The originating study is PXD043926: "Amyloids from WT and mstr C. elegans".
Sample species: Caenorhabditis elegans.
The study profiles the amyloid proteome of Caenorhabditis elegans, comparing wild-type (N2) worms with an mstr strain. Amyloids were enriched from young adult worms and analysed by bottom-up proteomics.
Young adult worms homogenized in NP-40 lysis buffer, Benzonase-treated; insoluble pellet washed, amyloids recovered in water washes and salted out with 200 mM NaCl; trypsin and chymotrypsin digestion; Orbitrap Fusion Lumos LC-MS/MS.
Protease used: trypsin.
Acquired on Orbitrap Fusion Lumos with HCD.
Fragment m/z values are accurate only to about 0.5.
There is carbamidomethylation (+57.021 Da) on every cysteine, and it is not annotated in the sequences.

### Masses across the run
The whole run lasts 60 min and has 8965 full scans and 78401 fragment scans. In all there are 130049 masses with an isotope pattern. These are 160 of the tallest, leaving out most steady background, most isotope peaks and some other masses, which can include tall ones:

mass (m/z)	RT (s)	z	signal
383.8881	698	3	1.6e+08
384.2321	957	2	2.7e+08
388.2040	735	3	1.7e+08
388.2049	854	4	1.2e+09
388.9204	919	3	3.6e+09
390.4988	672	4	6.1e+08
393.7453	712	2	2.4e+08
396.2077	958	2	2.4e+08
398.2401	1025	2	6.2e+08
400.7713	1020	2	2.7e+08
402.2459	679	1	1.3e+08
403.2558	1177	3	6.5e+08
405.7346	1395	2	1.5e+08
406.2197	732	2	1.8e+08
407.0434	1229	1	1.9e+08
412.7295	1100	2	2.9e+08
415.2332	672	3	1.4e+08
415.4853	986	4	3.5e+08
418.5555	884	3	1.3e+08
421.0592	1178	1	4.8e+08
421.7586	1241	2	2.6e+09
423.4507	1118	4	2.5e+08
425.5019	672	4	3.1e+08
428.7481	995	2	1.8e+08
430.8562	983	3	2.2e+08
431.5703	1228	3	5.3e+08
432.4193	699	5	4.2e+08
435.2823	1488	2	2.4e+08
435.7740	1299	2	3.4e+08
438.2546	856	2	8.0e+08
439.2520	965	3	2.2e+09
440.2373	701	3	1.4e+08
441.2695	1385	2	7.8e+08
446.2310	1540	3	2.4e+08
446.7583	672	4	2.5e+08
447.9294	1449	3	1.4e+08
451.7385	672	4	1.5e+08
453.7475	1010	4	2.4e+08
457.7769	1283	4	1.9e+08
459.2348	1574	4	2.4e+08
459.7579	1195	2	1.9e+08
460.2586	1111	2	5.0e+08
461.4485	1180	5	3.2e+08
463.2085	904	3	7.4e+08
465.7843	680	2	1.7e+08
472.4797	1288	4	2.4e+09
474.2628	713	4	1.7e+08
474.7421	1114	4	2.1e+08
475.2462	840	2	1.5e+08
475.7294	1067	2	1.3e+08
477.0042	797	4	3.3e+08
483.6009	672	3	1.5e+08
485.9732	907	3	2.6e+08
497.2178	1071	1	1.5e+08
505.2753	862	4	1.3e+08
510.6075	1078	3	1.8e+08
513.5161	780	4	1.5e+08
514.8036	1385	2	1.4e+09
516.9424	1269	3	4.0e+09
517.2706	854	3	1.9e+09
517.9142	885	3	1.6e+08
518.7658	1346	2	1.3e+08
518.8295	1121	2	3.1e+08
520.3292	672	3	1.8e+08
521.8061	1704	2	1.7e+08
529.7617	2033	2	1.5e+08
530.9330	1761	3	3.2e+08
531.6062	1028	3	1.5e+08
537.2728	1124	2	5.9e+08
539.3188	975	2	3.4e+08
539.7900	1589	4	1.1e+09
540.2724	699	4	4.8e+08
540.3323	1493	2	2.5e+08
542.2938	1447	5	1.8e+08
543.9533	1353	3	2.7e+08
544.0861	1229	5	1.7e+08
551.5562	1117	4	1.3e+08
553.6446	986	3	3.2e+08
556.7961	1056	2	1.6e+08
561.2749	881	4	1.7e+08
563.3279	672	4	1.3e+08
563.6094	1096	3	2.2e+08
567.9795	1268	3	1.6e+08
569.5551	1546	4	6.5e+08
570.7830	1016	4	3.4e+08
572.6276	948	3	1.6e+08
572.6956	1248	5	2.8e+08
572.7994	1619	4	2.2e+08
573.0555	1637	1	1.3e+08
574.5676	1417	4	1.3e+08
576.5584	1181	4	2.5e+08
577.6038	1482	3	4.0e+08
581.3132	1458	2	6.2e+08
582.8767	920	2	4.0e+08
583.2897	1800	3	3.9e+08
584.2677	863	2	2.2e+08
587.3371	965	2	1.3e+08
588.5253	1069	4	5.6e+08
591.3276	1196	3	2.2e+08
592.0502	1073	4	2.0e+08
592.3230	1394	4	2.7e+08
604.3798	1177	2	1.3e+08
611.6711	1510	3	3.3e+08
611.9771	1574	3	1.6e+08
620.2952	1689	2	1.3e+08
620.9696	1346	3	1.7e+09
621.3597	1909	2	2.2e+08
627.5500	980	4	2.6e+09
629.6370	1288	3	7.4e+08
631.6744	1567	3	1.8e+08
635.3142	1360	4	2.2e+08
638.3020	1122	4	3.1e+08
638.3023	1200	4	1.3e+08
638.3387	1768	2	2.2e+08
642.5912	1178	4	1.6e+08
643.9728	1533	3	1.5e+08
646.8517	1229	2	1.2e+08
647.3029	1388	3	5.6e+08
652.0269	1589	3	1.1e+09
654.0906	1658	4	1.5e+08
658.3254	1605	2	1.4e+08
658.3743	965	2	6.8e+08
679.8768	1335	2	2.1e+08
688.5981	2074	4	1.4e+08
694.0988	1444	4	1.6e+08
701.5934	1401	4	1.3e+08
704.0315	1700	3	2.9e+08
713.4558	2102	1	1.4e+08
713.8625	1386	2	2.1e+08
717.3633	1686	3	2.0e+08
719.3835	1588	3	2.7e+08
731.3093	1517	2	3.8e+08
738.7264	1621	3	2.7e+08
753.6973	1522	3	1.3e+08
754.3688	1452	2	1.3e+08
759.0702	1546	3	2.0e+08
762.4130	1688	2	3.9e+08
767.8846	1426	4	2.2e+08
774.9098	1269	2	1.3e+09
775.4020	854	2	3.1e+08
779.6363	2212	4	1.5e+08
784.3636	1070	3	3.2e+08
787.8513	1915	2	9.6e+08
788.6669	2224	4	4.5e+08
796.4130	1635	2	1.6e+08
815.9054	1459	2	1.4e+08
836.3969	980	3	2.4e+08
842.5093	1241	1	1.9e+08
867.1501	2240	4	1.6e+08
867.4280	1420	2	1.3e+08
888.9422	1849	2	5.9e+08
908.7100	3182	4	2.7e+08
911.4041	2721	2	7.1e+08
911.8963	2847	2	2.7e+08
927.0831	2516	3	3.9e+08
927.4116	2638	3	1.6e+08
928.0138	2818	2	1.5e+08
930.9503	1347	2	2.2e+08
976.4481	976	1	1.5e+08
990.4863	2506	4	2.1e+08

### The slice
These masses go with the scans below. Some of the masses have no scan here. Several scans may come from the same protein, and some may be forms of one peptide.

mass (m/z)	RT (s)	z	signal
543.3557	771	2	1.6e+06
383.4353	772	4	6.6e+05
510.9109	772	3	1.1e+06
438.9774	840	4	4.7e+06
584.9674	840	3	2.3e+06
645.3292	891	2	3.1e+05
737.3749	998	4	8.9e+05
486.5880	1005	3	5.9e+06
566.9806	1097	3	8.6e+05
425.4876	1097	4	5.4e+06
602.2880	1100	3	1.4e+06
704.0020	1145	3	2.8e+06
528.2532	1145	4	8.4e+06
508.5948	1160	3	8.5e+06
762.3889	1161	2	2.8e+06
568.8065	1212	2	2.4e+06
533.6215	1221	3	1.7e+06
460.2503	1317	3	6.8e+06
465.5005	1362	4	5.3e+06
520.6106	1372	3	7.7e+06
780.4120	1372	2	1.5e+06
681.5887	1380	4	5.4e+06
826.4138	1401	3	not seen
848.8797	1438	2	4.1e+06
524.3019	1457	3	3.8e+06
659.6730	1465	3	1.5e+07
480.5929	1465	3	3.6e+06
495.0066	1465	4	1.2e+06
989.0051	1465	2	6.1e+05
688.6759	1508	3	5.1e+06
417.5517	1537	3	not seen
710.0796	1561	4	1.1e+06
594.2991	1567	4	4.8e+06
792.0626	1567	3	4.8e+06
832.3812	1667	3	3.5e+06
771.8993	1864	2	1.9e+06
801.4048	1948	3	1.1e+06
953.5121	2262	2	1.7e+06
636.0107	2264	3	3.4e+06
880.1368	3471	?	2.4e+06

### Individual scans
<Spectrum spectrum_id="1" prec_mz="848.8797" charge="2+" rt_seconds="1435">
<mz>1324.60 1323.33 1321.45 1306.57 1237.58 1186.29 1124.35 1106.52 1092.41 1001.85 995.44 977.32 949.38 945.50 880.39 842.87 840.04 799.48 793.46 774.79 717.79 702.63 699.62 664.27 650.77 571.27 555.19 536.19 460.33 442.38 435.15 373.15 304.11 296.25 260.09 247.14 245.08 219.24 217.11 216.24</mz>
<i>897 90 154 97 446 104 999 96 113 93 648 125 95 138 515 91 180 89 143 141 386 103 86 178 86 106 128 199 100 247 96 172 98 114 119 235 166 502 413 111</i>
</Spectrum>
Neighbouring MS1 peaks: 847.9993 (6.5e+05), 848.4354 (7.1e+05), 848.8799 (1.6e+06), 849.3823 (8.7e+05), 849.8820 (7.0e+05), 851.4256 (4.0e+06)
What it could be: {"LMQSLEDSEQTMER": "99%"}
From: Myosin-2 (myo-2, P12845)
Peak identities: 1124.35 y9; 1324.60 y11; 995.44 y8; 880.39 y7; 1237.58 y10; 217.11 a2; 717.79 y12-H2O 2+; 536.19 y4; 840.04 prec-H2O 2+; 664.27 y5; 373.15 b3; 245.08 b2; 793.46 y6; 555.19 b5-H2O; 977.32 y8-H2O; 460.33 b4; 304.11 y2; 1306.57 y11-H2O; 1106.52 y9-H2O; 435.15 y3

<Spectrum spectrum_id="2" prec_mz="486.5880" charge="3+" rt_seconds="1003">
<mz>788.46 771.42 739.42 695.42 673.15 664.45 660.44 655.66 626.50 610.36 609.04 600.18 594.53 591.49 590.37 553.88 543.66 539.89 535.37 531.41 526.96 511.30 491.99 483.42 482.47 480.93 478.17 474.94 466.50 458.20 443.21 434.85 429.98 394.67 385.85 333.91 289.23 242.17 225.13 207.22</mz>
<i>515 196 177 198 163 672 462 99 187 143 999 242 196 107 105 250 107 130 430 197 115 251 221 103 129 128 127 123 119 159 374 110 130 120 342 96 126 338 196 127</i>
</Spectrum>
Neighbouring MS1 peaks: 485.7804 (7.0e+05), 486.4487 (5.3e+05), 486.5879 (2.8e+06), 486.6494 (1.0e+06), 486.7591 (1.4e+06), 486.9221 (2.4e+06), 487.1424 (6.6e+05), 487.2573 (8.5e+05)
What it could be: {"LQFSNELDHAKR": "99%"}
From: Myosin-2 (myo-2, P12845)
Peak identities: 609.04 y10 2+; 535.37 y9 2+; 242.17 b2; 511.30 y4; 491.99 y8 2+; 225.13 b2-NH3; 626.50 y5; 739.42 y6; 673.15 y11 2+; 458.20 b4-H2O; 480.93 prec-H2O 3+; 434.85 y7 2+; 590.37 b5

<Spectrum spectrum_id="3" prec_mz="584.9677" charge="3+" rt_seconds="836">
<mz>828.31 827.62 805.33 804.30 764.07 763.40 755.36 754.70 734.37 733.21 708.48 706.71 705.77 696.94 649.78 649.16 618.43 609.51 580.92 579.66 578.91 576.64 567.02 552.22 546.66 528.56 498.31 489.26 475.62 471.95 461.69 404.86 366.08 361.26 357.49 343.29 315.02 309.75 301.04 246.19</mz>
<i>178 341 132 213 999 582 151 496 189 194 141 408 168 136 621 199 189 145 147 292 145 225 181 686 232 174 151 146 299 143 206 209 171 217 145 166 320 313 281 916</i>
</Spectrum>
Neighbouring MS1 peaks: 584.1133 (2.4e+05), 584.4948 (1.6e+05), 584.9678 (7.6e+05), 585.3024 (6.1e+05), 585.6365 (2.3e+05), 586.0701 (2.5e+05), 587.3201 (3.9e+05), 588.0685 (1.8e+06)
What it could be: {"VKDLHDQLADEKDAR": "99%"}
From: Myosin-2 (myo-2, P12845)
Peak identities: 246.19 y2; 552.22 y14 3+; 649.78 y11 2+; 763.40 y13 2+; 754.70 b13 2+; 827.62 y14 2+; 309.75 y5 2+; 475.62 b8 2+; 361.26 y3; 804.30 y7; 733.21 y6; 618.43 y5; 705.77 y12 2+; 343.29 b3 or y3-H2O; 580.92 y10 2+; 489.26 y4; 708.48 b6; 696.94 b12 2+ or y12-H2O 2+; 805.33 y7 13C

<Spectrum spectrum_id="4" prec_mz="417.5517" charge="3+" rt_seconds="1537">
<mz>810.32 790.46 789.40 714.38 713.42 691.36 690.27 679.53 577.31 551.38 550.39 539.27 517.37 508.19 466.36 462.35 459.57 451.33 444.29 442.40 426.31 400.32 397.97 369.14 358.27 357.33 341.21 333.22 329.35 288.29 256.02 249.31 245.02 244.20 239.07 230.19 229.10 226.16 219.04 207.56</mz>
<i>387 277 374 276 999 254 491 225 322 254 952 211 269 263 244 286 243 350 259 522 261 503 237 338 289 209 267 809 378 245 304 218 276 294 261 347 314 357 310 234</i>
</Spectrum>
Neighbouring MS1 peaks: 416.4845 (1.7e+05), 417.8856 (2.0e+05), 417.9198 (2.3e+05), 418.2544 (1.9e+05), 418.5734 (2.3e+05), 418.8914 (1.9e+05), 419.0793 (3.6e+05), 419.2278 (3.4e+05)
What it could be: {"AFDKVIDEWK": "85%"}
From: Myosin-2 (myo-2, P12845)
Peak identities: 333.22 y2; 690.27 y5; 789.40 y6 or b7; 577.31 y4; 219.04 b2; 462.35 y3 or b4; 444.29 b4-H2O or y3-H2O; 691.36 y5 13C; 459.57 y7 2+ or b8 2+

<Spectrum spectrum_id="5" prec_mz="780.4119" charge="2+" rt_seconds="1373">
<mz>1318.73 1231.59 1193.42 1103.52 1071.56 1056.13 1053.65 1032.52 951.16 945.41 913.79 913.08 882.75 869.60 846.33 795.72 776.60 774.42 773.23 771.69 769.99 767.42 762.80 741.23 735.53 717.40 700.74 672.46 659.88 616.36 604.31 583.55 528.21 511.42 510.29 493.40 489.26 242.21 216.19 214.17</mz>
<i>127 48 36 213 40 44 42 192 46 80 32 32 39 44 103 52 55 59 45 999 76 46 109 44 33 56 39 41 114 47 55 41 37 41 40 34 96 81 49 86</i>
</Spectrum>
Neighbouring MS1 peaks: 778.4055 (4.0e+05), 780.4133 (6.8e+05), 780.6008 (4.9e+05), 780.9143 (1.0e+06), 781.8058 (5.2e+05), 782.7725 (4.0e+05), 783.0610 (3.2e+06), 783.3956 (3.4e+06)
What it could be: {"QLSKASVELDQWR": "99%"}
From: Myosin-2 (myo-2, P12845)
Peak identities: 771.69 prec-H2O 2+; 1103.52 y9; 1032.52 y8; 1318.73 y11; 659.88 y11 2+; 846.33 y6; 489.26 y3; 214.17 a2; 242.21 b2; 945.41 y7; 717.40 y5; 604.31 y4; 1231.59 y10; 616.36 y10 2+; 1053.65 b10-H2O; 511.42 b5-NH3; 510.29 b5-H2O; 1071.56 b10; 528.21 b5

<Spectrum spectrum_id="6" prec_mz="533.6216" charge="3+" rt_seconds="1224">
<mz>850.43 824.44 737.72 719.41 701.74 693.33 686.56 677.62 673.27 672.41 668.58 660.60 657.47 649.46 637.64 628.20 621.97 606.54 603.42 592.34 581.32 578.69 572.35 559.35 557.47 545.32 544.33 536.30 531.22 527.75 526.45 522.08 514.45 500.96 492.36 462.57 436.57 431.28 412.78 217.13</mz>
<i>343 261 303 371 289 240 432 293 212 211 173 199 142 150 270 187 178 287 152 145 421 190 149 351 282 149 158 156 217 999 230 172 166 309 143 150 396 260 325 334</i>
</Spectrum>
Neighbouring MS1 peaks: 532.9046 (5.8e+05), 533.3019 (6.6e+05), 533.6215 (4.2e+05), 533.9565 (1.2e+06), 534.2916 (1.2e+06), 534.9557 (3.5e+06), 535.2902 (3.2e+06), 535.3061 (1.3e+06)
What it could be: {"QVEELEAKIQAANR": "98%"}
From: Myosin-2 (myo-2, P12845)
Peak identities: 527.75 prec-H2O 3+; 686.56 y12 2+; 581.32 b5-H2O; 436.57 y8 2+; 559.35 y5; 500.96 y9 2+; 557.47 y10 2+; 431.28 y4; 672.41 y6; 621.97 y11 2+

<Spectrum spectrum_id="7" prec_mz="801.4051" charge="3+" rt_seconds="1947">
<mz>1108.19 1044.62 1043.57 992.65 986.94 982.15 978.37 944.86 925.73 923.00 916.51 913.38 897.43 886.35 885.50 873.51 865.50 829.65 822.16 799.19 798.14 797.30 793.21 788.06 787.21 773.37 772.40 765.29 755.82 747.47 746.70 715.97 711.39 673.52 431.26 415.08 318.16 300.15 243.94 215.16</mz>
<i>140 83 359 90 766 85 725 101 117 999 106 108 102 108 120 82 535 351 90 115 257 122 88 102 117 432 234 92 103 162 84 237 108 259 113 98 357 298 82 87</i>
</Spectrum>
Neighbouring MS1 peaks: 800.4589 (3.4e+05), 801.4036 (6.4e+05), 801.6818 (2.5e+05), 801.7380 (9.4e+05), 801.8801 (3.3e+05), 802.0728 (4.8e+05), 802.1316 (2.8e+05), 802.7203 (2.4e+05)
What it could be: {"TSEIQDALDACNAKIVALENAR": "90%"}
From: Myosin-2 (myo-2, P12845)
Peak identities: 986.94 y18 2+; 773.37 y14 2+; 318.16 b3; 829.65 y15 2+; 300.15 b3-H2O; 673.52 y6; 772.40 y7; 885.50 y8; 431.26 b4

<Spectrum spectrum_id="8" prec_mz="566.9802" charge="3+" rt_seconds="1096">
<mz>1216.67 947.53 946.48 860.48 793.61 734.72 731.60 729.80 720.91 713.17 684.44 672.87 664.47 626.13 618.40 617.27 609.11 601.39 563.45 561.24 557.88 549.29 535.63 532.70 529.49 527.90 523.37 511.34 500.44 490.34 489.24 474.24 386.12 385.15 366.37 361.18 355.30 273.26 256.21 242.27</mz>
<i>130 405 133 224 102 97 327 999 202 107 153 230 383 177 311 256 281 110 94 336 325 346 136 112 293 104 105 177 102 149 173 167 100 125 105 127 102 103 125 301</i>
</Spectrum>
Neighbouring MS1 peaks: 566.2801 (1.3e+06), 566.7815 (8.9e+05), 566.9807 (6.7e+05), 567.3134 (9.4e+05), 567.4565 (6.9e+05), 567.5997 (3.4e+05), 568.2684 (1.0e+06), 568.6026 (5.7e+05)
Relative to scan 2, the neutral mass is about 241.18 Da heavier. Recurring here: scan 2's y4, y5, y9 2+, y10 2+ and y11 2+.
What it could be: {"LKLQFSNELDHAKR": "90%"}
From: Myosin-2 (myo-2, P12845)
Peak identities: 729.80 y12 2+; 561.24 prec-H2O 3+; 242.27 b2 or b4 2+; 529.49 y13 3+; 609.11 y10 2+; 672.87 y11 2+; 511.34 y4; 626.13 y5; 535.63 y9 2+; 1216.67 y10; 256.21 y4 2+; 793.61 y13 2+; 355.30 b3

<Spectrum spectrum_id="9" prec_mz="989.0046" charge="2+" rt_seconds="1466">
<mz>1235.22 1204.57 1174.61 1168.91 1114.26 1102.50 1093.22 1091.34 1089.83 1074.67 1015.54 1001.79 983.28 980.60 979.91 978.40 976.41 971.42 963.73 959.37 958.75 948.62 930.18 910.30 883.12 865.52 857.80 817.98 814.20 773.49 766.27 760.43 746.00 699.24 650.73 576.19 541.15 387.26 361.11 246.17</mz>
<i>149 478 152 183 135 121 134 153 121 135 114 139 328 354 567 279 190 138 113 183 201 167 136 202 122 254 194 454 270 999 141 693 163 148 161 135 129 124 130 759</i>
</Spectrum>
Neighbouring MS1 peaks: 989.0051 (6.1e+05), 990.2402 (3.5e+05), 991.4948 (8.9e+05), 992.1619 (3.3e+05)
What it could be: {"KVDDLYLELDGAQRDAR": "90%"}
From: Myosin-2 (myo-2, P12845)
Peak identities: 773.49 y7; 246.17 y2; 760.43 y13 2+; 979.91 prec-H2O 2+; 1204.57 b10; 817.98 y14 2+; 976.41 b8; 959.37 b8-NH3; 361.11 y3

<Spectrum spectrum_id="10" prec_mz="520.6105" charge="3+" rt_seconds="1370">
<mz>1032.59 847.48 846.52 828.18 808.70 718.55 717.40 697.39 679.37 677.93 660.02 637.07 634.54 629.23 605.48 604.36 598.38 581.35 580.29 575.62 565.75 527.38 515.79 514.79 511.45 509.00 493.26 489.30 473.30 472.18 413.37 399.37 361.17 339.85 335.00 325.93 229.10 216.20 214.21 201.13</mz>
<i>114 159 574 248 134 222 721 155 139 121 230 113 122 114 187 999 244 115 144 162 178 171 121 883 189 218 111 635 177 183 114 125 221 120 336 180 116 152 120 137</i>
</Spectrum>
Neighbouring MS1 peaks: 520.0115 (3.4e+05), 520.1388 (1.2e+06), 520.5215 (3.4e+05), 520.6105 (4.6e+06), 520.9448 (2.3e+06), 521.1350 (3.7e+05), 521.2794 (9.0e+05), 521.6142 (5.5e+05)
Same neutral mass as scan 5, at another charge and at about the same time. Recurring here: scan 5's y3, y4, y5, y6, y8 and y11 2+.
What it could be: {"QLSKASVELDQWR": "99%"}
From: Myosin-2 (myo-2, P12845)
Peak identities: 604.36 y4; 514.79 prec-H2O 3+; 717.40 y5; 489.30 y3; 846.52 y6; 598.38 b6-NH3; 660.02 y11 2+; 718.55 y5 13C; 361.17 y2; 605.48 y4 13C; 527.38 b10-H2O 2+; 847.48 y6 13C; 697.39 b7-NH3; 214.21 a2; 229.10 b4 2+; 1032.59 y8; 413.37 b8-H2O 2+

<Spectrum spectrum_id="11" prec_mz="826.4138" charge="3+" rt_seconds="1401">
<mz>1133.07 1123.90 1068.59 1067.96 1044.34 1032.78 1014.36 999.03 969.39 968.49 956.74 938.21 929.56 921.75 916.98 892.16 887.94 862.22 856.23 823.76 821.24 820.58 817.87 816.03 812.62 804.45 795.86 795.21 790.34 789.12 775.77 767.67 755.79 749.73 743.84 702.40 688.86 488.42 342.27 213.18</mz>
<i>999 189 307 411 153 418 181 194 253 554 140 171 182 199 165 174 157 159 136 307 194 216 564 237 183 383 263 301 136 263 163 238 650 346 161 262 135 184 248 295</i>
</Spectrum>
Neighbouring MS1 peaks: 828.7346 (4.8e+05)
What it could be: {"LVEAECADLKKNCQDVDLSLR picked at isotope +1": "60%", "LVEAECADLKKN(deam)CQDVDLSLR": "15%", "LVEAECADLKKNCQ(deam)DVDLSLR": "10%"}
From: Myosin-2 (myo-2, P12845)
Peak identities under the best match: 755.79 y19 3+; 1032.78 y17 2+; 1067.96 y18 2+; 795.21 y13 2+; 213.18 b2; 702.40 b6 or y6; 342.27 b3; 488.42 y4; 887.94 b15 2+ or y15 2+; 688.86 y17 3+

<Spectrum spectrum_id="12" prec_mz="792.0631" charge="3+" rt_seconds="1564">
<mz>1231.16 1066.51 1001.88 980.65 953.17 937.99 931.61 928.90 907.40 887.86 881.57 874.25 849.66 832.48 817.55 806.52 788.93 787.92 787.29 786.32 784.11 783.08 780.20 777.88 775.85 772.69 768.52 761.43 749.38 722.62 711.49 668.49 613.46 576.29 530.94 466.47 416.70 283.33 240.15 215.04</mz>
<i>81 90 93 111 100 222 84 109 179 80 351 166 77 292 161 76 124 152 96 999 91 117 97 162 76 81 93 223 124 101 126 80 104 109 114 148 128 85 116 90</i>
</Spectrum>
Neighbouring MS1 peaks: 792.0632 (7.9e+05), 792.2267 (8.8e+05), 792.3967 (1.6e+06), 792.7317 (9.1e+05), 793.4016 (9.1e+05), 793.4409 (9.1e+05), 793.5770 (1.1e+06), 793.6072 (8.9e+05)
What it could be: {"ELEQLKESIEDEVAGKNEASR": "99%"}
From: Myosin-2 (myo-2, P12845)
Peak identities: 786.32 prec-H2O 3+; 881.57 y16 2+; 832.48 y8; 761.43 y7; 937.99 y17 2+; 817.55 y15 2+; 466.47 y9 2+; 416.70 y8 2+; 711.49 y19 3+; 749.38 y20 3+; 530.94 y10 2+; 576.29 y5; 613.46 b5; 722.62 b12 2+; 1001.88 y18 2+; 215.04 a2; 1066.51 y19 2+; 931.61 y9; 668.49 y18 3+

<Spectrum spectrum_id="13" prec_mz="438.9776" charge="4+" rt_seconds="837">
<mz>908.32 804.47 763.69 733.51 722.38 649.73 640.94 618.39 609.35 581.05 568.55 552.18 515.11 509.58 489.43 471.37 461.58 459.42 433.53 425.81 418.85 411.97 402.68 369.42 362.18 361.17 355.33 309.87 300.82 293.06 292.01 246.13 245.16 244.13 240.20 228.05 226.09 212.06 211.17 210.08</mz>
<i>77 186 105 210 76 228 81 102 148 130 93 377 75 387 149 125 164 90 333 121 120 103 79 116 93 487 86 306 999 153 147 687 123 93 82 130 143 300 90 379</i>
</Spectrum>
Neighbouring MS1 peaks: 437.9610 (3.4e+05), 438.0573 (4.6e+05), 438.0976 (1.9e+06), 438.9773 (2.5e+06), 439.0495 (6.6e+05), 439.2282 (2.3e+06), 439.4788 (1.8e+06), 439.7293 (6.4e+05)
The same neutral mass as scan 3, at another charge and at about the same time. Recurring here: scan 3's y5, y5 2+, y6, y7, y10 2+, y11 2+, y13 2+ and y14 3+.
What it could be: {"VKDLHDQLADEKDAR": "99%"}
From: Myosin-2 (myo-2, P12845)
Peak identities: 246.13 y2; 361.17 y3; 509.58 y13 3+; 552.18 y14 3+; 433.53 y11 3+; 309.87 y5 2+; 649.73 y11 2+; 733.51 y6; 804.47 y7; 489.43 y4; 581.05 y10 2+; 228.05 b2 or y2-H2O; 471.37 y4-H2O or y12 3+; 245.16 y4 2+; 418.85 b7 2+; 763.69 y13 2+; 618.39 y5; 568.55 b10 2+; 362.18 y3 13C; 459.42 y8 2+; 402.68 y7 2+; 515.11 y9-NH3 2+

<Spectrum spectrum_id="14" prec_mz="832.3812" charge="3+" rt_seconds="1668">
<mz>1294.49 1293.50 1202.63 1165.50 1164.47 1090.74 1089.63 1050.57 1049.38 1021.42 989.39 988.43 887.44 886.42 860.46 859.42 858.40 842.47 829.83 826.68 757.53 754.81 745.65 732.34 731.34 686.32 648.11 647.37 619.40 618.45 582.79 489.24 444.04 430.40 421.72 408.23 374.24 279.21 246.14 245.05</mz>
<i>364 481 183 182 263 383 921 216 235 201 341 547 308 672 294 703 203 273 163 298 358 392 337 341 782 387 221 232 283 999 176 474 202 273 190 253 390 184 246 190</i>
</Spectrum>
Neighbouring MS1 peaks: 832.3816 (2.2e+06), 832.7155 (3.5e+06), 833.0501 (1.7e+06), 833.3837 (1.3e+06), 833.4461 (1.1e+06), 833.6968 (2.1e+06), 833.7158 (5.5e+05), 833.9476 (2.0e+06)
What it could be: {"SRADQQAEYDELTEQLEDQAR": "99%"}
From: Myosin-2 (myo-2, P12845)
Peak identities: 618.45 y5; 1089.63 y9; 731.34 y6; 859.42 y7; 886.42 b8; 988.43 y8; 1293.50 b11; 489.24 y4; 754.81 b13 2+; 374.24 y3; 686.32 b6; 1090.74 y9 13C; 1294.49 b11 13C; 732.34 y6 13C; 989.39 y8 13C; 887.44 b8 13C; 826.68 prec-H2O 3+; 860.46 y7 13C; 619.40 y5 13C; 842.47 y7-NH3; 430.40 y7 2+ or b4; 1164.47 b10; 246.14 y2; 1049.38 b9; 647.37 b11 2+; 858.40 a8; 444.04 b8 2+; 1021.42 a9; 245.05 y4 2+; 1202.63 y10; 1165.50 b10 13C; 582.79 b10 2+

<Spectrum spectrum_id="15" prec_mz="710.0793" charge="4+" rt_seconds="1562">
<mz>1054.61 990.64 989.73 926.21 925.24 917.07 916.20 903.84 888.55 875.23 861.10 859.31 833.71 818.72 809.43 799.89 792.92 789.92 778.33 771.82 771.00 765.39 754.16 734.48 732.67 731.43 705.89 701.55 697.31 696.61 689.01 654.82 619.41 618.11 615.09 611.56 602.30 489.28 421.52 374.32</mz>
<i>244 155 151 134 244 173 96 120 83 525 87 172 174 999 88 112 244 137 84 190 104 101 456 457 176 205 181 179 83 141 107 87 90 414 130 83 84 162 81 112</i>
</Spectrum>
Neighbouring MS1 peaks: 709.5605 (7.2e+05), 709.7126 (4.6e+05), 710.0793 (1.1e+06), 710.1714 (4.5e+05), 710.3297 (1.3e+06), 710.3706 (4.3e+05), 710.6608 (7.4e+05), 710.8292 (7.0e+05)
Relative to scan 14, the neutral mass is about 342.17 Da heavier. The peaks in common include scan 14's y3, y4, y5, y6 and y7. Shifted by that mass, divided by the ion's charge: scan 14's b8 2+ to 615.09 (b11 2+ here), b10 2+ to 754.16 (b13 2+ here), b11 2+ to 818.72 (b14 2+ here).
What it could be: {"ADRSRADQQAEYDELTEQLEDQAR": "99%"}
From: Myosin-2 (myo-2, P12845)
Peak identities: 818.72 b14 2+; 875.23 b15 2+; 754.16 b13 2+; 618.11 y5; 925.24 b16 2+; 731.43 y6; 705.89 prec-H2O 4+; 859.31 y7; 489.28 y4; 696.61 b12 2+; 615.09 b11 2+; 374.32 y3; 809.43 b14-H2O 2+; 888.55 b23 3+

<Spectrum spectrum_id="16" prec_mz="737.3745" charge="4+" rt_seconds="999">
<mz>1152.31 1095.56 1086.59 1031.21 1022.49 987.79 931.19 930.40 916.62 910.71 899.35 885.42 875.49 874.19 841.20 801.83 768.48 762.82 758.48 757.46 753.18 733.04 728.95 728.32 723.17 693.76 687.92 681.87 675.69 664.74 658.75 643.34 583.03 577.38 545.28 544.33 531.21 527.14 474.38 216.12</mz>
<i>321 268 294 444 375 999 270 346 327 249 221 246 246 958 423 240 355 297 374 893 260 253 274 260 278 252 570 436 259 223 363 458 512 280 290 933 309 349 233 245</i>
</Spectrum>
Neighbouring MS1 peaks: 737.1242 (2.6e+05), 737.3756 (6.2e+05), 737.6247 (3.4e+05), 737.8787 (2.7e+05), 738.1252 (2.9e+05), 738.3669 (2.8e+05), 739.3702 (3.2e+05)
What it could be: {"VVESSVKEHQEHNNELNSQNVALAAAK picked at isotope +1": "90%"}
From: Myosin-2 (myo-2, P12845)
Peak identities: 987.79 b17 2+; 874.19 b15 2+; 544.33 y6; 757.46 y8; 687.92 b18 3+; 583.03 b15 3+; 643.34 y7; 1031.21 b18 2+; 758.48 y8 13C; 658.75 b17 3+; 768.48 b20 3+; 930.40 b16 2+; 916.62 y25 3+; 1152.31 b20 2+; 1086.59 y11; 545.28 y6 13C; 885.42 y9; 664.74 y13 2+

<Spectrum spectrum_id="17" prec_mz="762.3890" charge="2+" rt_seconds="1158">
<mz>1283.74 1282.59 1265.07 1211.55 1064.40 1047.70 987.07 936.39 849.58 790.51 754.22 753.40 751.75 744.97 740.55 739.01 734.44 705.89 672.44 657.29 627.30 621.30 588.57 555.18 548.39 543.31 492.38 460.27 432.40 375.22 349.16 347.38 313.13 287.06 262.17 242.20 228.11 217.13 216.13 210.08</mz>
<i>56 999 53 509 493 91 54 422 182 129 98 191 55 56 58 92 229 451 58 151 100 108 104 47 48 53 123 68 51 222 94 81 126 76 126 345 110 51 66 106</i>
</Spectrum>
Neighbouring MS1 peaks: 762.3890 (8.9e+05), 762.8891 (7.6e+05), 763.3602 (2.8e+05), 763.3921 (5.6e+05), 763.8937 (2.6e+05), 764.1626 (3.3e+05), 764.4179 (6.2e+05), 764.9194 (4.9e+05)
What it could be: {"LKAFQSDLETESR": "99%"}
From: Myosin-2 (myo-2, P12845)
Peak identities: 1282.59 y11; 1211.55 y10; 1064.40 y9; 705.89 y12 2+; 936.39 y8; 242.20 b2; 734.44 y6; 753.40 prec-H2O 2+; 849.58 y7; 657.29 b6-H2O; 790.51 b7; 313.13 b3; 262.17 y2; 492.38 y4; 621.30 y5; 588.57 b5; 460.27 b4; 1283.74 y11 13C; 432.40 a4

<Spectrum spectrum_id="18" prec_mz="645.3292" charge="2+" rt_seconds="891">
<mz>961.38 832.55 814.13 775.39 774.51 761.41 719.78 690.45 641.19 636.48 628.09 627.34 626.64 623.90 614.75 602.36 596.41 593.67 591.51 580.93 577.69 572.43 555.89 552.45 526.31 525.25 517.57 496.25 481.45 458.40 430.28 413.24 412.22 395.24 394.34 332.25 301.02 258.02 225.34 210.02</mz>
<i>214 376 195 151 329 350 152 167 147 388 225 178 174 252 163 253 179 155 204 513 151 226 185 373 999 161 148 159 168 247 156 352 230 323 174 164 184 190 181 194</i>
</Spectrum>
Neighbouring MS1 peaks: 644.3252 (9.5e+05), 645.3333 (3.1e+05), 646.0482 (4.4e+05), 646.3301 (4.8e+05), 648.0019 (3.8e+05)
What it could be: {"ADAAEAAVMKGGAK": "99%"}
From: Myosin-2 (myo-2, P12845)
Peak identities: 636.48 prec-H2O 2+; 832.55 y9; 552.45 y12 2+; 761.41 y8; 458.40 b5; 961.38 y10; 591.51 y6; 258.02 b3; 481.45 y10 2+; 690.45 y7; 332.25 y4; 430.28 a5

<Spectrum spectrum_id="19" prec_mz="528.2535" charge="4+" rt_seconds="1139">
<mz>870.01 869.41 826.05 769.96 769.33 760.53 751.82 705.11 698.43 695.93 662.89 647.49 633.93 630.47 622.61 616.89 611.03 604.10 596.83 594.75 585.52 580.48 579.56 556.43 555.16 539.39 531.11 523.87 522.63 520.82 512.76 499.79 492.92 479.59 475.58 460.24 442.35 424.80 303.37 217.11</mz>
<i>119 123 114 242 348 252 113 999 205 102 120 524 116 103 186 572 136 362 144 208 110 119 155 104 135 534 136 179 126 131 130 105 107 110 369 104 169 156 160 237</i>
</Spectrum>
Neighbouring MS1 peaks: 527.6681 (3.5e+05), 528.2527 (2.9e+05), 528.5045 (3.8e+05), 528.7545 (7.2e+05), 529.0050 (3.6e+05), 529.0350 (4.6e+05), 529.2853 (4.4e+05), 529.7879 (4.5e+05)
What it could be: {"LMQSLEDSEQTMEREKR": "99%"}
From: Myosin-2 (myo-2, P12845)
Peak identities: 705.11 y11 2+; 539.39 y8 2+; 647.49 y10 2+; 475.58 y7 2+; 604.10 y9 2+; 769.33 y12 2+; 523.87 prec-H2O 4+; 303.37 y2; 424.80 y6 2+; 869.41 y14 2+; 826.05 y13 2+; 460.24 b4

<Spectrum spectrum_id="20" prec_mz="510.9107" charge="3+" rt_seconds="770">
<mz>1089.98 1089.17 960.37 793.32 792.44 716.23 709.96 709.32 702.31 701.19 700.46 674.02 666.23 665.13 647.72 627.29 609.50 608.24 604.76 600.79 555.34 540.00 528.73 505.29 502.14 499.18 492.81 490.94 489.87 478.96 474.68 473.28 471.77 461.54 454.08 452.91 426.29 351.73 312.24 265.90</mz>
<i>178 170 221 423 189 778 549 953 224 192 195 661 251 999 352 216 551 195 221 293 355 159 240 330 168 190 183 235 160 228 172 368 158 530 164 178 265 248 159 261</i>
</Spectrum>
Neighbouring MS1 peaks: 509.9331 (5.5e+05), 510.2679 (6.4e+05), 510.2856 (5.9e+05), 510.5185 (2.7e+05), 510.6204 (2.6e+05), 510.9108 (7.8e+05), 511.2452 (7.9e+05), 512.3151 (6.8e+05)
What it could be: {"IAEKEEEFENHR": "99%"}
From: Myosin-2 (myo-2, P12845)
Peak identities: 709.32 y11 2+; 674.02 y10 2+; 609.50 y9 2+; 473.28 y11 3+; 555.34 y4; 505.29 prec-H2O 3+; 426.29 y3; 351.73 y5 2+; 702.31 y5; 960.37 y7; 700.46 b6; 312.24 y2; 471.77 y7-H2O 2+

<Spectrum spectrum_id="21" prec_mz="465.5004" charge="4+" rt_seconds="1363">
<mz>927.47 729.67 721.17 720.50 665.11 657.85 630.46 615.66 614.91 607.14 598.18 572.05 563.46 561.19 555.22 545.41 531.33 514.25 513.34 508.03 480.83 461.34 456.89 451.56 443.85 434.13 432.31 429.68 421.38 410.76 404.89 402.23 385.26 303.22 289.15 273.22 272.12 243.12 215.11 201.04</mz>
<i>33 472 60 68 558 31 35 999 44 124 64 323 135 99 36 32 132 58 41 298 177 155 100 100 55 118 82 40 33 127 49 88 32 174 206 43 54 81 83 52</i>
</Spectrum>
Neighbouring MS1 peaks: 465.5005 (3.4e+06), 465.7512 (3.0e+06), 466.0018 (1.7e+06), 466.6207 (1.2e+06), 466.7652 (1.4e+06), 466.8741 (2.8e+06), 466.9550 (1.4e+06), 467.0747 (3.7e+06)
What it could be: {"CQIEVSQIRAEIEKR": "99%"}
From: Myosin-2 (myo-2, P12845)
Peak identities: 615.66 y10 2+; 665.11 y11 2+; 729.67 y12 2+; 572.05 y9 2+; 508.03 y8 2+; 289.15 b2; 303.22 y2; 461.34 prec-H2O 4+; 531.33 b4; 410.76 y10 3+; 451.56 y7 2+; 402.23 b3; 432.31 y3; 720.50 y12-H2O 2+; 514.25 b4-NH3; 272.12 b2-NH3; 513.34 b4-H2O; 630.46 b5; 385.26 b3-NH3; 545.41 y4; 657.85 b11 2+

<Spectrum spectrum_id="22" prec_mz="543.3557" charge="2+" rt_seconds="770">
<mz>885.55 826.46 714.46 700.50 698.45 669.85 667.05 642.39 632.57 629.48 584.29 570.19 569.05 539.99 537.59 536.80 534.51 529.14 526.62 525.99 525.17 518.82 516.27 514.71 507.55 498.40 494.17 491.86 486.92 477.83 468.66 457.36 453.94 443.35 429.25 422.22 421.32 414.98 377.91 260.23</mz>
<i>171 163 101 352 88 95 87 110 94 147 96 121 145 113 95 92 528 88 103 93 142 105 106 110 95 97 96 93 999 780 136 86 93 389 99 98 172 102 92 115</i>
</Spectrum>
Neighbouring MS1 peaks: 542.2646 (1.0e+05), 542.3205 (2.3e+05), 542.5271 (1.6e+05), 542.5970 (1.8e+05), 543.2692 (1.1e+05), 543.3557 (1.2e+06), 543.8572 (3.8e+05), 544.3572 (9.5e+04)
What it could be: {"LTAK(carb)LKLQK": "75%"}
From: Myosin-2 (myo-2, P12845), if the peptide is right
Peak identities: 486.92 y8 2+; 477.83 y8-H2O 2+; 534.51 prec-H2O 2+; 629.48 y5; 516.27 y4; 698.45 b6; 457.36 b4

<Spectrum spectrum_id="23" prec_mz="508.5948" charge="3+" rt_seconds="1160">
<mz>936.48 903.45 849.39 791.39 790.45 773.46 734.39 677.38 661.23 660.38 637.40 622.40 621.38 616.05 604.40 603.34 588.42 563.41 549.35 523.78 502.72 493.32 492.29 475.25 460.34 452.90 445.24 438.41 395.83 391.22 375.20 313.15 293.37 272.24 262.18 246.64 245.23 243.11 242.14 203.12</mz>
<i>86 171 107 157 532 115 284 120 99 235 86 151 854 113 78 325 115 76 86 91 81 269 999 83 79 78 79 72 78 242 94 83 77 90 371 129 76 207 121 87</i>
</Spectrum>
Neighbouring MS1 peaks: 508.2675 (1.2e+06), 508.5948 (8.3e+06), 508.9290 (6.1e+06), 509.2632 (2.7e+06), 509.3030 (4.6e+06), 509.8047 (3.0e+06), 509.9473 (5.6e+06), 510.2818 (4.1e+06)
Same neutral mass as scan 17, at another charge and at about the same time. Recurring here: scan 17's b5, b7, y2, y4, y5, y6, y7 and y8.
What it could be: {"LKAFQSDLETESR": "99%"}
From: Myosin-2 (myo-2, P12845)
Peak identities: 492.29 y4; 621.38 y5; 790.45 b7; 262.18 y2; 603.34 y5-H2O; 734.39 y6; 493.32 y4 13C; 391.22 y3; 903.45 b8; 791.39 b7 13C; 622.40 y5 13C; 246.64 y4 2+; 242.14 b2; 588.42 b5; 773.46 b7-NH3; 849.39 y7; 523.78 y9-H2O 2+; 936.48 y8; 313.15 b3; 475.25 y4-NH3; 502.72 prec-H2O 3+; 460.34 b4; 604.40 y5-H2O 13C; 395.83 b7 2+; 245.23 y2-NH3

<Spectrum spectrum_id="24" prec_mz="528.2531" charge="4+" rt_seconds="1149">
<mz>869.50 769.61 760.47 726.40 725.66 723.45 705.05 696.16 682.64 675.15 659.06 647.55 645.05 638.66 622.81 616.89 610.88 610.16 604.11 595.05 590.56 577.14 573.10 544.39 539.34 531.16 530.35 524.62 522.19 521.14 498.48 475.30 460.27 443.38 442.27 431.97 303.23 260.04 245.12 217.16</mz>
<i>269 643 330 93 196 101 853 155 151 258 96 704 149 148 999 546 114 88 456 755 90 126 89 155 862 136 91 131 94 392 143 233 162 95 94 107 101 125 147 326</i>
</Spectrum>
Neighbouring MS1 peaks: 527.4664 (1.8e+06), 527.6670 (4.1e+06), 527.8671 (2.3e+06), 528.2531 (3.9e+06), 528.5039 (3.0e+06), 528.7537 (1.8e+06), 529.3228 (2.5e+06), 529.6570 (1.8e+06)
The same precursor as scan 19 and at about the same time. Shared peaks include scan 19's y2, y7 2+, y8 2+, y9 2+, y10 2+, y11 2+, y12 2+ and y14 2+.
What it could be: {"LMQSLEDSEQTMEREKR": "99%"}
From: Myosin-2 (myo-2, P12845)
Peak identities: 622.81 y15 3+ or b11-H2O 2+; 539.34 y8 2+; 705.05 y11 2+; 647.55 y10 2+; 769.61 y12 2+; 604.11 y9 2+; 217.16 a2; 869.50 y14 2+; 475.30 y7 2+; 460.27 b4; 245.12 b2; 303.23 y2; 442.27 b4-H2O

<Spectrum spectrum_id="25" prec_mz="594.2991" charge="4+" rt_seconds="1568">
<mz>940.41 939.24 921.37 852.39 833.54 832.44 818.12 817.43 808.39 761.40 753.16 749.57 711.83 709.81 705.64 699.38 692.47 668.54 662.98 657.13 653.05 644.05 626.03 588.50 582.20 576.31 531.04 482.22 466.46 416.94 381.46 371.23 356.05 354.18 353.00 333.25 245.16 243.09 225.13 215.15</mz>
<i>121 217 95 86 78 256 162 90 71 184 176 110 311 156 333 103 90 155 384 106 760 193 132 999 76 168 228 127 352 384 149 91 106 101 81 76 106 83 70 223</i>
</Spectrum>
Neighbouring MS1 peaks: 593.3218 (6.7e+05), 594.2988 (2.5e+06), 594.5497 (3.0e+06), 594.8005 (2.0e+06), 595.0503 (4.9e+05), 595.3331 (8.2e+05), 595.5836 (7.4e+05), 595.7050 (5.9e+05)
Same neutral mass as scan 12, in a different charge state and at about the same time. Shared peaks include that scan's y7, y8, y8 2+, y9 2+, y10 2+, y15 2+, y18 3+ and y19 3+.
What it could be: {"ELEQLKESIEDEVAGKNEASR": "99%"}
From: Myosin-2 (myo-2, P12845)
Peak identities: 588.50 y11 2+; 653.05 y12 2+; 416.94 y8 2+; 466.46 y9 2+; 711.83 y19 3+; 832.44 y8; 531.04 y10 2+; 215.15 a2; 644.05 y12-H2O 2+; 761.40 y7; 753.16 y14 2+; 576.31 y5; 709.81 y13 2+; 668.54 y18 3+; 381.46 y7 2+; 626.03 y17 3+; 482.22 b4-H2O; 245.16 y2-NH3; 354.18 b3-H2O or y10 3+; 371.23 b6 2+; 817.43 y15 2+; 852.39 b7-H2O; 243.09 b2; 833.54 y8 13C; 333.25 y3; 808.39 y15-H2O 2+; 225.13 b2-H2O

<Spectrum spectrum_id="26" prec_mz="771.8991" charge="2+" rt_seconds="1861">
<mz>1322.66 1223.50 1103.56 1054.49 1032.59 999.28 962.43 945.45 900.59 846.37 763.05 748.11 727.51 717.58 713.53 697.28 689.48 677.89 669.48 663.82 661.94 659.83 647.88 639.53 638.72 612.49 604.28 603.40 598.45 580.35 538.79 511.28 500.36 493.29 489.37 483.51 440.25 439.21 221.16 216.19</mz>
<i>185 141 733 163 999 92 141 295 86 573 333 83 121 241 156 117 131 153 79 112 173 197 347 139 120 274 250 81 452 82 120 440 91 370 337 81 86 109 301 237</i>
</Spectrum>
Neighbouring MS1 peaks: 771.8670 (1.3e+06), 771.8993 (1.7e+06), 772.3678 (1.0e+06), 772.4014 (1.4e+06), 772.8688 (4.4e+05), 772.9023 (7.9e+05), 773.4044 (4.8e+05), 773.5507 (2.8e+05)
Compared with scan 5, this peptide measures about 17.03 Da lighter. Shared peaks include scan 5's y3, y4, y6, y7, y8, y9 and y11 2+. Moved by the same mass: that scan's b5 to 511.28, b10 to 1054.49.
What it could be: {"(pyro)-QLSKASVELDQWR": "99%"}
From: Myosin-2 (myo-2, P12845)
Peak identities: 1032.59 y8; 1103.56 y9; 846.37 y6; 598.45 b6; 511.28 b5; 493.29 b5-H2O; 489.37 y3; 763.05 prec-H2O 2+; 945.45 y7; 604.28 y4; 659.83 y11 2+; 1054.49 b10; 697.28 b7; 440.25 b4; 580.35 b6-H2O; 669.48 a7

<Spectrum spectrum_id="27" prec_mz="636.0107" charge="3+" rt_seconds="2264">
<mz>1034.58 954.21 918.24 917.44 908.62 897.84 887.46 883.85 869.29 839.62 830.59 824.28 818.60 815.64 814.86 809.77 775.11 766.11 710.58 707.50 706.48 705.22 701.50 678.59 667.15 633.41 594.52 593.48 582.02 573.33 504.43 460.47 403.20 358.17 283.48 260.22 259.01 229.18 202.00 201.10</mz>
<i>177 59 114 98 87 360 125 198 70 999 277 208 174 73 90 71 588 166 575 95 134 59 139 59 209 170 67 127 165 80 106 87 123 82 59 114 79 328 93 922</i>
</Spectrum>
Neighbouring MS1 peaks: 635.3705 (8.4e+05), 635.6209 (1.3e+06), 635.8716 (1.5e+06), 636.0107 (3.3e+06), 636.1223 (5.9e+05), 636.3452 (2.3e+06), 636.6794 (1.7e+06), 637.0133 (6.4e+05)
What it could be: {"DLEESGLKFGEQLTVLK": "99%"}
From: Myosin-2 (myo-2, P12845)
Peak identities: 839.62 y15 2+; 201.10 a2; 775.11 y14 2+; 710.58 y13 2+; 229.18 b2; 830.59 y7; 667.15 y12 2+; 824.28 b15 2+; 1034.58 y9; 766.11 y14-H2O 2+ or b14-NH3 2+; 582.02 y10 2+; 701.50 y6; 887.46 y8; 260.22 y2; 814.86 b15-H2O 2+; 460.47 y4; 358.17 b3

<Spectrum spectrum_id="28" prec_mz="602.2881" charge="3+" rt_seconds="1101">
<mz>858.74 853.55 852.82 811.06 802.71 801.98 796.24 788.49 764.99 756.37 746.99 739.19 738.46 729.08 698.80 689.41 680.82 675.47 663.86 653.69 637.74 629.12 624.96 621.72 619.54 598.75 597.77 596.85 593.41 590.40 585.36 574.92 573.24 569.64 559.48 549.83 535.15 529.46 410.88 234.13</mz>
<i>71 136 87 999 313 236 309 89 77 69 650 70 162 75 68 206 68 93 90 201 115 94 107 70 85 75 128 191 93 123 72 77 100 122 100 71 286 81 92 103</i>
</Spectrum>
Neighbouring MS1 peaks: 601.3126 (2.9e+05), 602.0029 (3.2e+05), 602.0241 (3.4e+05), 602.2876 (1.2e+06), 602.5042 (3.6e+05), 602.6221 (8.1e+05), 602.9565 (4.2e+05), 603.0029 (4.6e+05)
What it could be: {"ALQDEMRQQDENISK": "99%"}
From: Myosin-2 (myo-2, P12845)
Peak identities: 811.06 y13 2+; 746.99 y12 2+; 801.98 y13-H2O 2+; 689.41 y11 2+; 590.40 y5; 624.96 y10 2+; 234.13 y2; 559.48 y9 2+; 663.86 b11-H2O 2+

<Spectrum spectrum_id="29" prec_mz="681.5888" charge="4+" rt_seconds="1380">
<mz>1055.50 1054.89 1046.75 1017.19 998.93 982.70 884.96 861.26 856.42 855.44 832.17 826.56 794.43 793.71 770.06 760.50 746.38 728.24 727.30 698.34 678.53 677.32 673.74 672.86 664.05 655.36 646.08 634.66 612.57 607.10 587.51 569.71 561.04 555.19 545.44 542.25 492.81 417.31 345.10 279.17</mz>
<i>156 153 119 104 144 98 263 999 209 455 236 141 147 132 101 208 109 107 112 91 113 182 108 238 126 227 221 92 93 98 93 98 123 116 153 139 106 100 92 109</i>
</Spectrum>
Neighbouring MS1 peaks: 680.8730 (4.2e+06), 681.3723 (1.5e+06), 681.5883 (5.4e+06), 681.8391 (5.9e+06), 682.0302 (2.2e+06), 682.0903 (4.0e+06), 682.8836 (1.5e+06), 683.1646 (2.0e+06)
What it could be: {"AASDAAKLAEDLRHEQEQSQQLER": "99%"}
From: Myosin-2 (myo-2, P12845)
Peak identities: 861.26 y22 3+; 855.44 y22-H2O 3+ or y22-NH3 3+; 884.96 y23 3+; 832.17 y13-H2O 2+ or y21 3+; 655.36 y5-H2O or b18 3+; 760.50 y6; 677.32 prec-H2O 4+; 1055.50 y17 2+; 545.44 y4; 998.93 y16 2+; 727.30 b20 3+; 770.06 b21 3+ or y19 3+; 417.31 y3; 982.70 b18 2+; 345.10 b4

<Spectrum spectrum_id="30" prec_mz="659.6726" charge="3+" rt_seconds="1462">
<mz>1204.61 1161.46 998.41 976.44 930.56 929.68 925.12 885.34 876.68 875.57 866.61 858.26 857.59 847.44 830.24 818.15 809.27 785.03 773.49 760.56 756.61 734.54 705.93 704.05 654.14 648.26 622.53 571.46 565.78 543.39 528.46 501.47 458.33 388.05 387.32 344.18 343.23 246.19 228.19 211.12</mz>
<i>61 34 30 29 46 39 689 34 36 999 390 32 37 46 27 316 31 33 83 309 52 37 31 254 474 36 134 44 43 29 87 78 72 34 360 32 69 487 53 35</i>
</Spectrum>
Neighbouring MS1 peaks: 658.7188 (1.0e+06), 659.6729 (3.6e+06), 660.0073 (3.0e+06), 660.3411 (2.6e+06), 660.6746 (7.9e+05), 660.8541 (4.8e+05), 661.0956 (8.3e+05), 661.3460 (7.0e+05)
The same neutral mass as scan 9, in a different charge state and at about the same time. Shared peaks include scan 9's b8, b10, y2, y7, y13 2+ and y14 2+.
What it could be: {"KVDDLYLELDGAQRDAR": "99%"}
From: Myosin-2 (myo-2, P12845)
Peak identities: 875.57 y15 2+; 925.12 y16 2+; 246.19 y2; 866.61 b15 2+; 387.32 y7 2+; 818.15 y14 2+; 760.56 y13 2+; 704.05 y12 2+; 622.53 y11 2+ or b11-H2O 2+; 773.49 y7; 458.33 b4; 1204.61 b10; 847.44 b7; 571.46 b5; 565.78 y10 2+; 734.54 b6; 857.59 b15-H2O 2+; 211.12 b2-NH3; 543.39 a5; 976.44 b8

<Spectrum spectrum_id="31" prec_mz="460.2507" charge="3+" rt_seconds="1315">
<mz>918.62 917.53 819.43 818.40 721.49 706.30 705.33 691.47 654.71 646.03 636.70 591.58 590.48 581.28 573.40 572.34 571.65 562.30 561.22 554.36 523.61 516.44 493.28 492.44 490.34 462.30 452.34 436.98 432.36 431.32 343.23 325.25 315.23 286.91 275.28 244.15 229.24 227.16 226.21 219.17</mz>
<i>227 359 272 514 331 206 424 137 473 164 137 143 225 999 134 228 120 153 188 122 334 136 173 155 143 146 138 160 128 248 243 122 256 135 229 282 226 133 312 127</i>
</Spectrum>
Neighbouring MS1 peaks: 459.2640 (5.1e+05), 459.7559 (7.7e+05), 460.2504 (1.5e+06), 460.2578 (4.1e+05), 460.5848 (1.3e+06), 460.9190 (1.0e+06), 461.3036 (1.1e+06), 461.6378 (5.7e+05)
Against scan 4, this peptide measures about 128.10 Da heavier. Shared peaks include that scan's b2. Moved by the same mass: that scan's y4 to 705.33 (y5 here), y5 to 818.40 (y6 here).
What it could be: {"AFDKVIDEWKK": "99%"}
From: Myosin-2 (myo-2, P12845)
Peak identities: 581.28 y9 2+; 818.40 y6; 654.71 y10 2+; 705.33 y5; 917.53 y7; 523.61 y8 2+; 819.43 y6 13C; 275.28 y2; 590.48 y4; 706.30 y5 13C; 561.22 b5; 462.30 b4; 219.17 b2

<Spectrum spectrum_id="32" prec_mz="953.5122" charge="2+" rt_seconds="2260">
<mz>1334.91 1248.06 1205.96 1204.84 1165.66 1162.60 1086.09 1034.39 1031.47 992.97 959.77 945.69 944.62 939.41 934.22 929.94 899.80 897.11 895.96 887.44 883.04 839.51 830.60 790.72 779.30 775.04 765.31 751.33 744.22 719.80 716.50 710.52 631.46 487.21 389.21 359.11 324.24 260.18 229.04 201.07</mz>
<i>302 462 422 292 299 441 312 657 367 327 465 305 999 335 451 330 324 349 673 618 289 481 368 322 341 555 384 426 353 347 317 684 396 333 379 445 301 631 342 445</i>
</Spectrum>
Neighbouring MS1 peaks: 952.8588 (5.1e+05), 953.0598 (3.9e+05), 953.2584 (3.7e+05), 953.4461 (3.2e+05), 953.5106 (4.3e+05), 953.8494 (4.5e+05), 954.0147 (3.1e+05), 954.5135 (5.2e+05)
The same neutral mass as scan 27, in a different charge state and at about the same time. The peaks in common include that scan's b2, y2, y7, y8, y9, y13 2+, y14 2+ and y15 2+.
What it could be: {"DLEESGLKFGEQLTVLK": "99%"}
From: Myosin-2 (myo-2, P12845)
Peak identities: 944.62 prec-H2O 2+; 710.52 y13 2+; 895.96 y16 2+; 1034.39 y9; 260.18 y2; 887.44 y8; 775.04 y14 2+; 839.51 y15 2+; 201.07 a2; 359.11 y3; 1162.60 y10; 830.60 y7; 744.22 b7; 229.04 b2; 487.21 b4

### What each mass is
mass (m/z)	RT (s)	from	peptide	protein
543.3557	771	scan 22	LTAK(carb)LKLQK (uncertain)	myo-2, if the peptide is right
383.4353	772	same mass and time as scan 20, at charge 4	IAEKEEEFENHR	myo-2
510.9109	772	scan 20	IAEKEEEFENHR	myo-2
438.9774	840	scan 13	VKDLHDQLADEKDAR	myo-2
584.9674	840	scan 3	VKDLHDQLADEKDAR	myo-2
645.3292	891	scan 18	ADAAEAAVMKGGAK	myo-2
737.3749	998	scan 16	VVESSVKEHQEHNNELNSQNVALAAAK picked at isotope +1	myo-2
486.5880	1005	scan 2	LQFSNELDHAKR	myo-2
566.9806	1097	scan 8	LKLQFSNELDHAKR	myo-2
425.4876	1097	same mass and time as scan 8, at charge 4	LKLQFSNELDHAKR	myo-2
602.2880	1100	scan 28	ALQDEMRQQDENISK	myo-2
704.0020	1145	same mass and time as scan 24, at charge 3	LMQSLEDSEQTMEREKR	myo-2
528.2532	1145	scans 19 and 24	LMQSLEDSEQTMEREKR	myo-2
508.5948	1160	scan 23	LKAFQSDLETESR	myo-2
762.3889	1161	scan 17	LKAFQSDLETESR	myo-2
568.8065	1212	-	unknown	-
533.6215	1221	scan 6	QVEELEAKIQAANR	myo-2
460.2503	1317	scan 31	AFDKVIDEWKK	myo-2
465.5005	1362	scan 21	CQIEVSQIRAEIEKR	myo-2
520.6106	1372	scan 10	QLSKASVELDQWR	myo-2
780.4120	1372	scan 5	QLSKASVELDQWR	myo-2
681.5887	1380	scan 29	AASDAAKLAEDLRHEQEQSQQLER	myo-2
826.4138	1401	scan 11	LVEAECADLKKNCQDVDLSLR picked at isotope +1 (uncertain)	myo-2
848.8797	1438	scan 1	LMQSLEDSEQTMER	myo-2
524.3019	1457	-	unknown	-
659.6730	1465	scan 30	KVDDLYLELDGAQRDAR	myo-2
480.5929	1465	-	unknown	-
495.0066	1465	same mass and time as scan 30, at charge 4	KVDDLYLELDGAQRDAR	myo-2
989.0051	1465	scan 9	KVDDLYLELDGAQRDAR	myo-2
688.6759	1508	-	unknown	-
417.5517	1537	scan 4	AFDKVIDEWK	myo-2
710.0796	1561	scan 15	ADRSRADQQAEYDELTEQLEDQAR	myo-2
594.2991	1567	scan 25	ELEQLKESIEDEVAGKNEASR	myo-2
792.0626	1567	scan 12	ELEQLKESIEDEVAGKNEASR	myo-2
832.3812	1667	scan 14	SRADQQAEYDELTEQLEDQAR	myo-2
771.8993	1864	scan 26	(pyro)-QLSKASVELDQWR	myo-2
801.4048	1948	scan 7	TSEIQDALDACNAKIVALENAR	myo-2
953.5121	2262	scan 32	DLEESGLKFGEQLTVLK	myo-2
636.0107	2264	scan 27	DLEESGLKFGEQLTVLK	myo-2
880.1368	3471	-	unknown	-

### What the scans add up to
- Scans 1, 2, 3, 4, 5, 6, 7, 8, 9, 10, 11, 12, 13, 14, 15, 16, 17, 18, 19, 20, 21, 23, 24, 25, 26, 27, 28, 29, 30, 31 and 32: 23 peptides of Myosin-2 (myo-2, P12845). These scans cover residues 958-978, 993-1007, 1043-1059, 1131-1145, 1148-1171, 1193-1209, 1306-1333, 1355-1388, 1413-1434, 1464-1491, 1577-1603, 1717-1743, 1774-1797, 1813-1826 and 1835-1847 of its 1947 residues. Scan 22 may belong here too.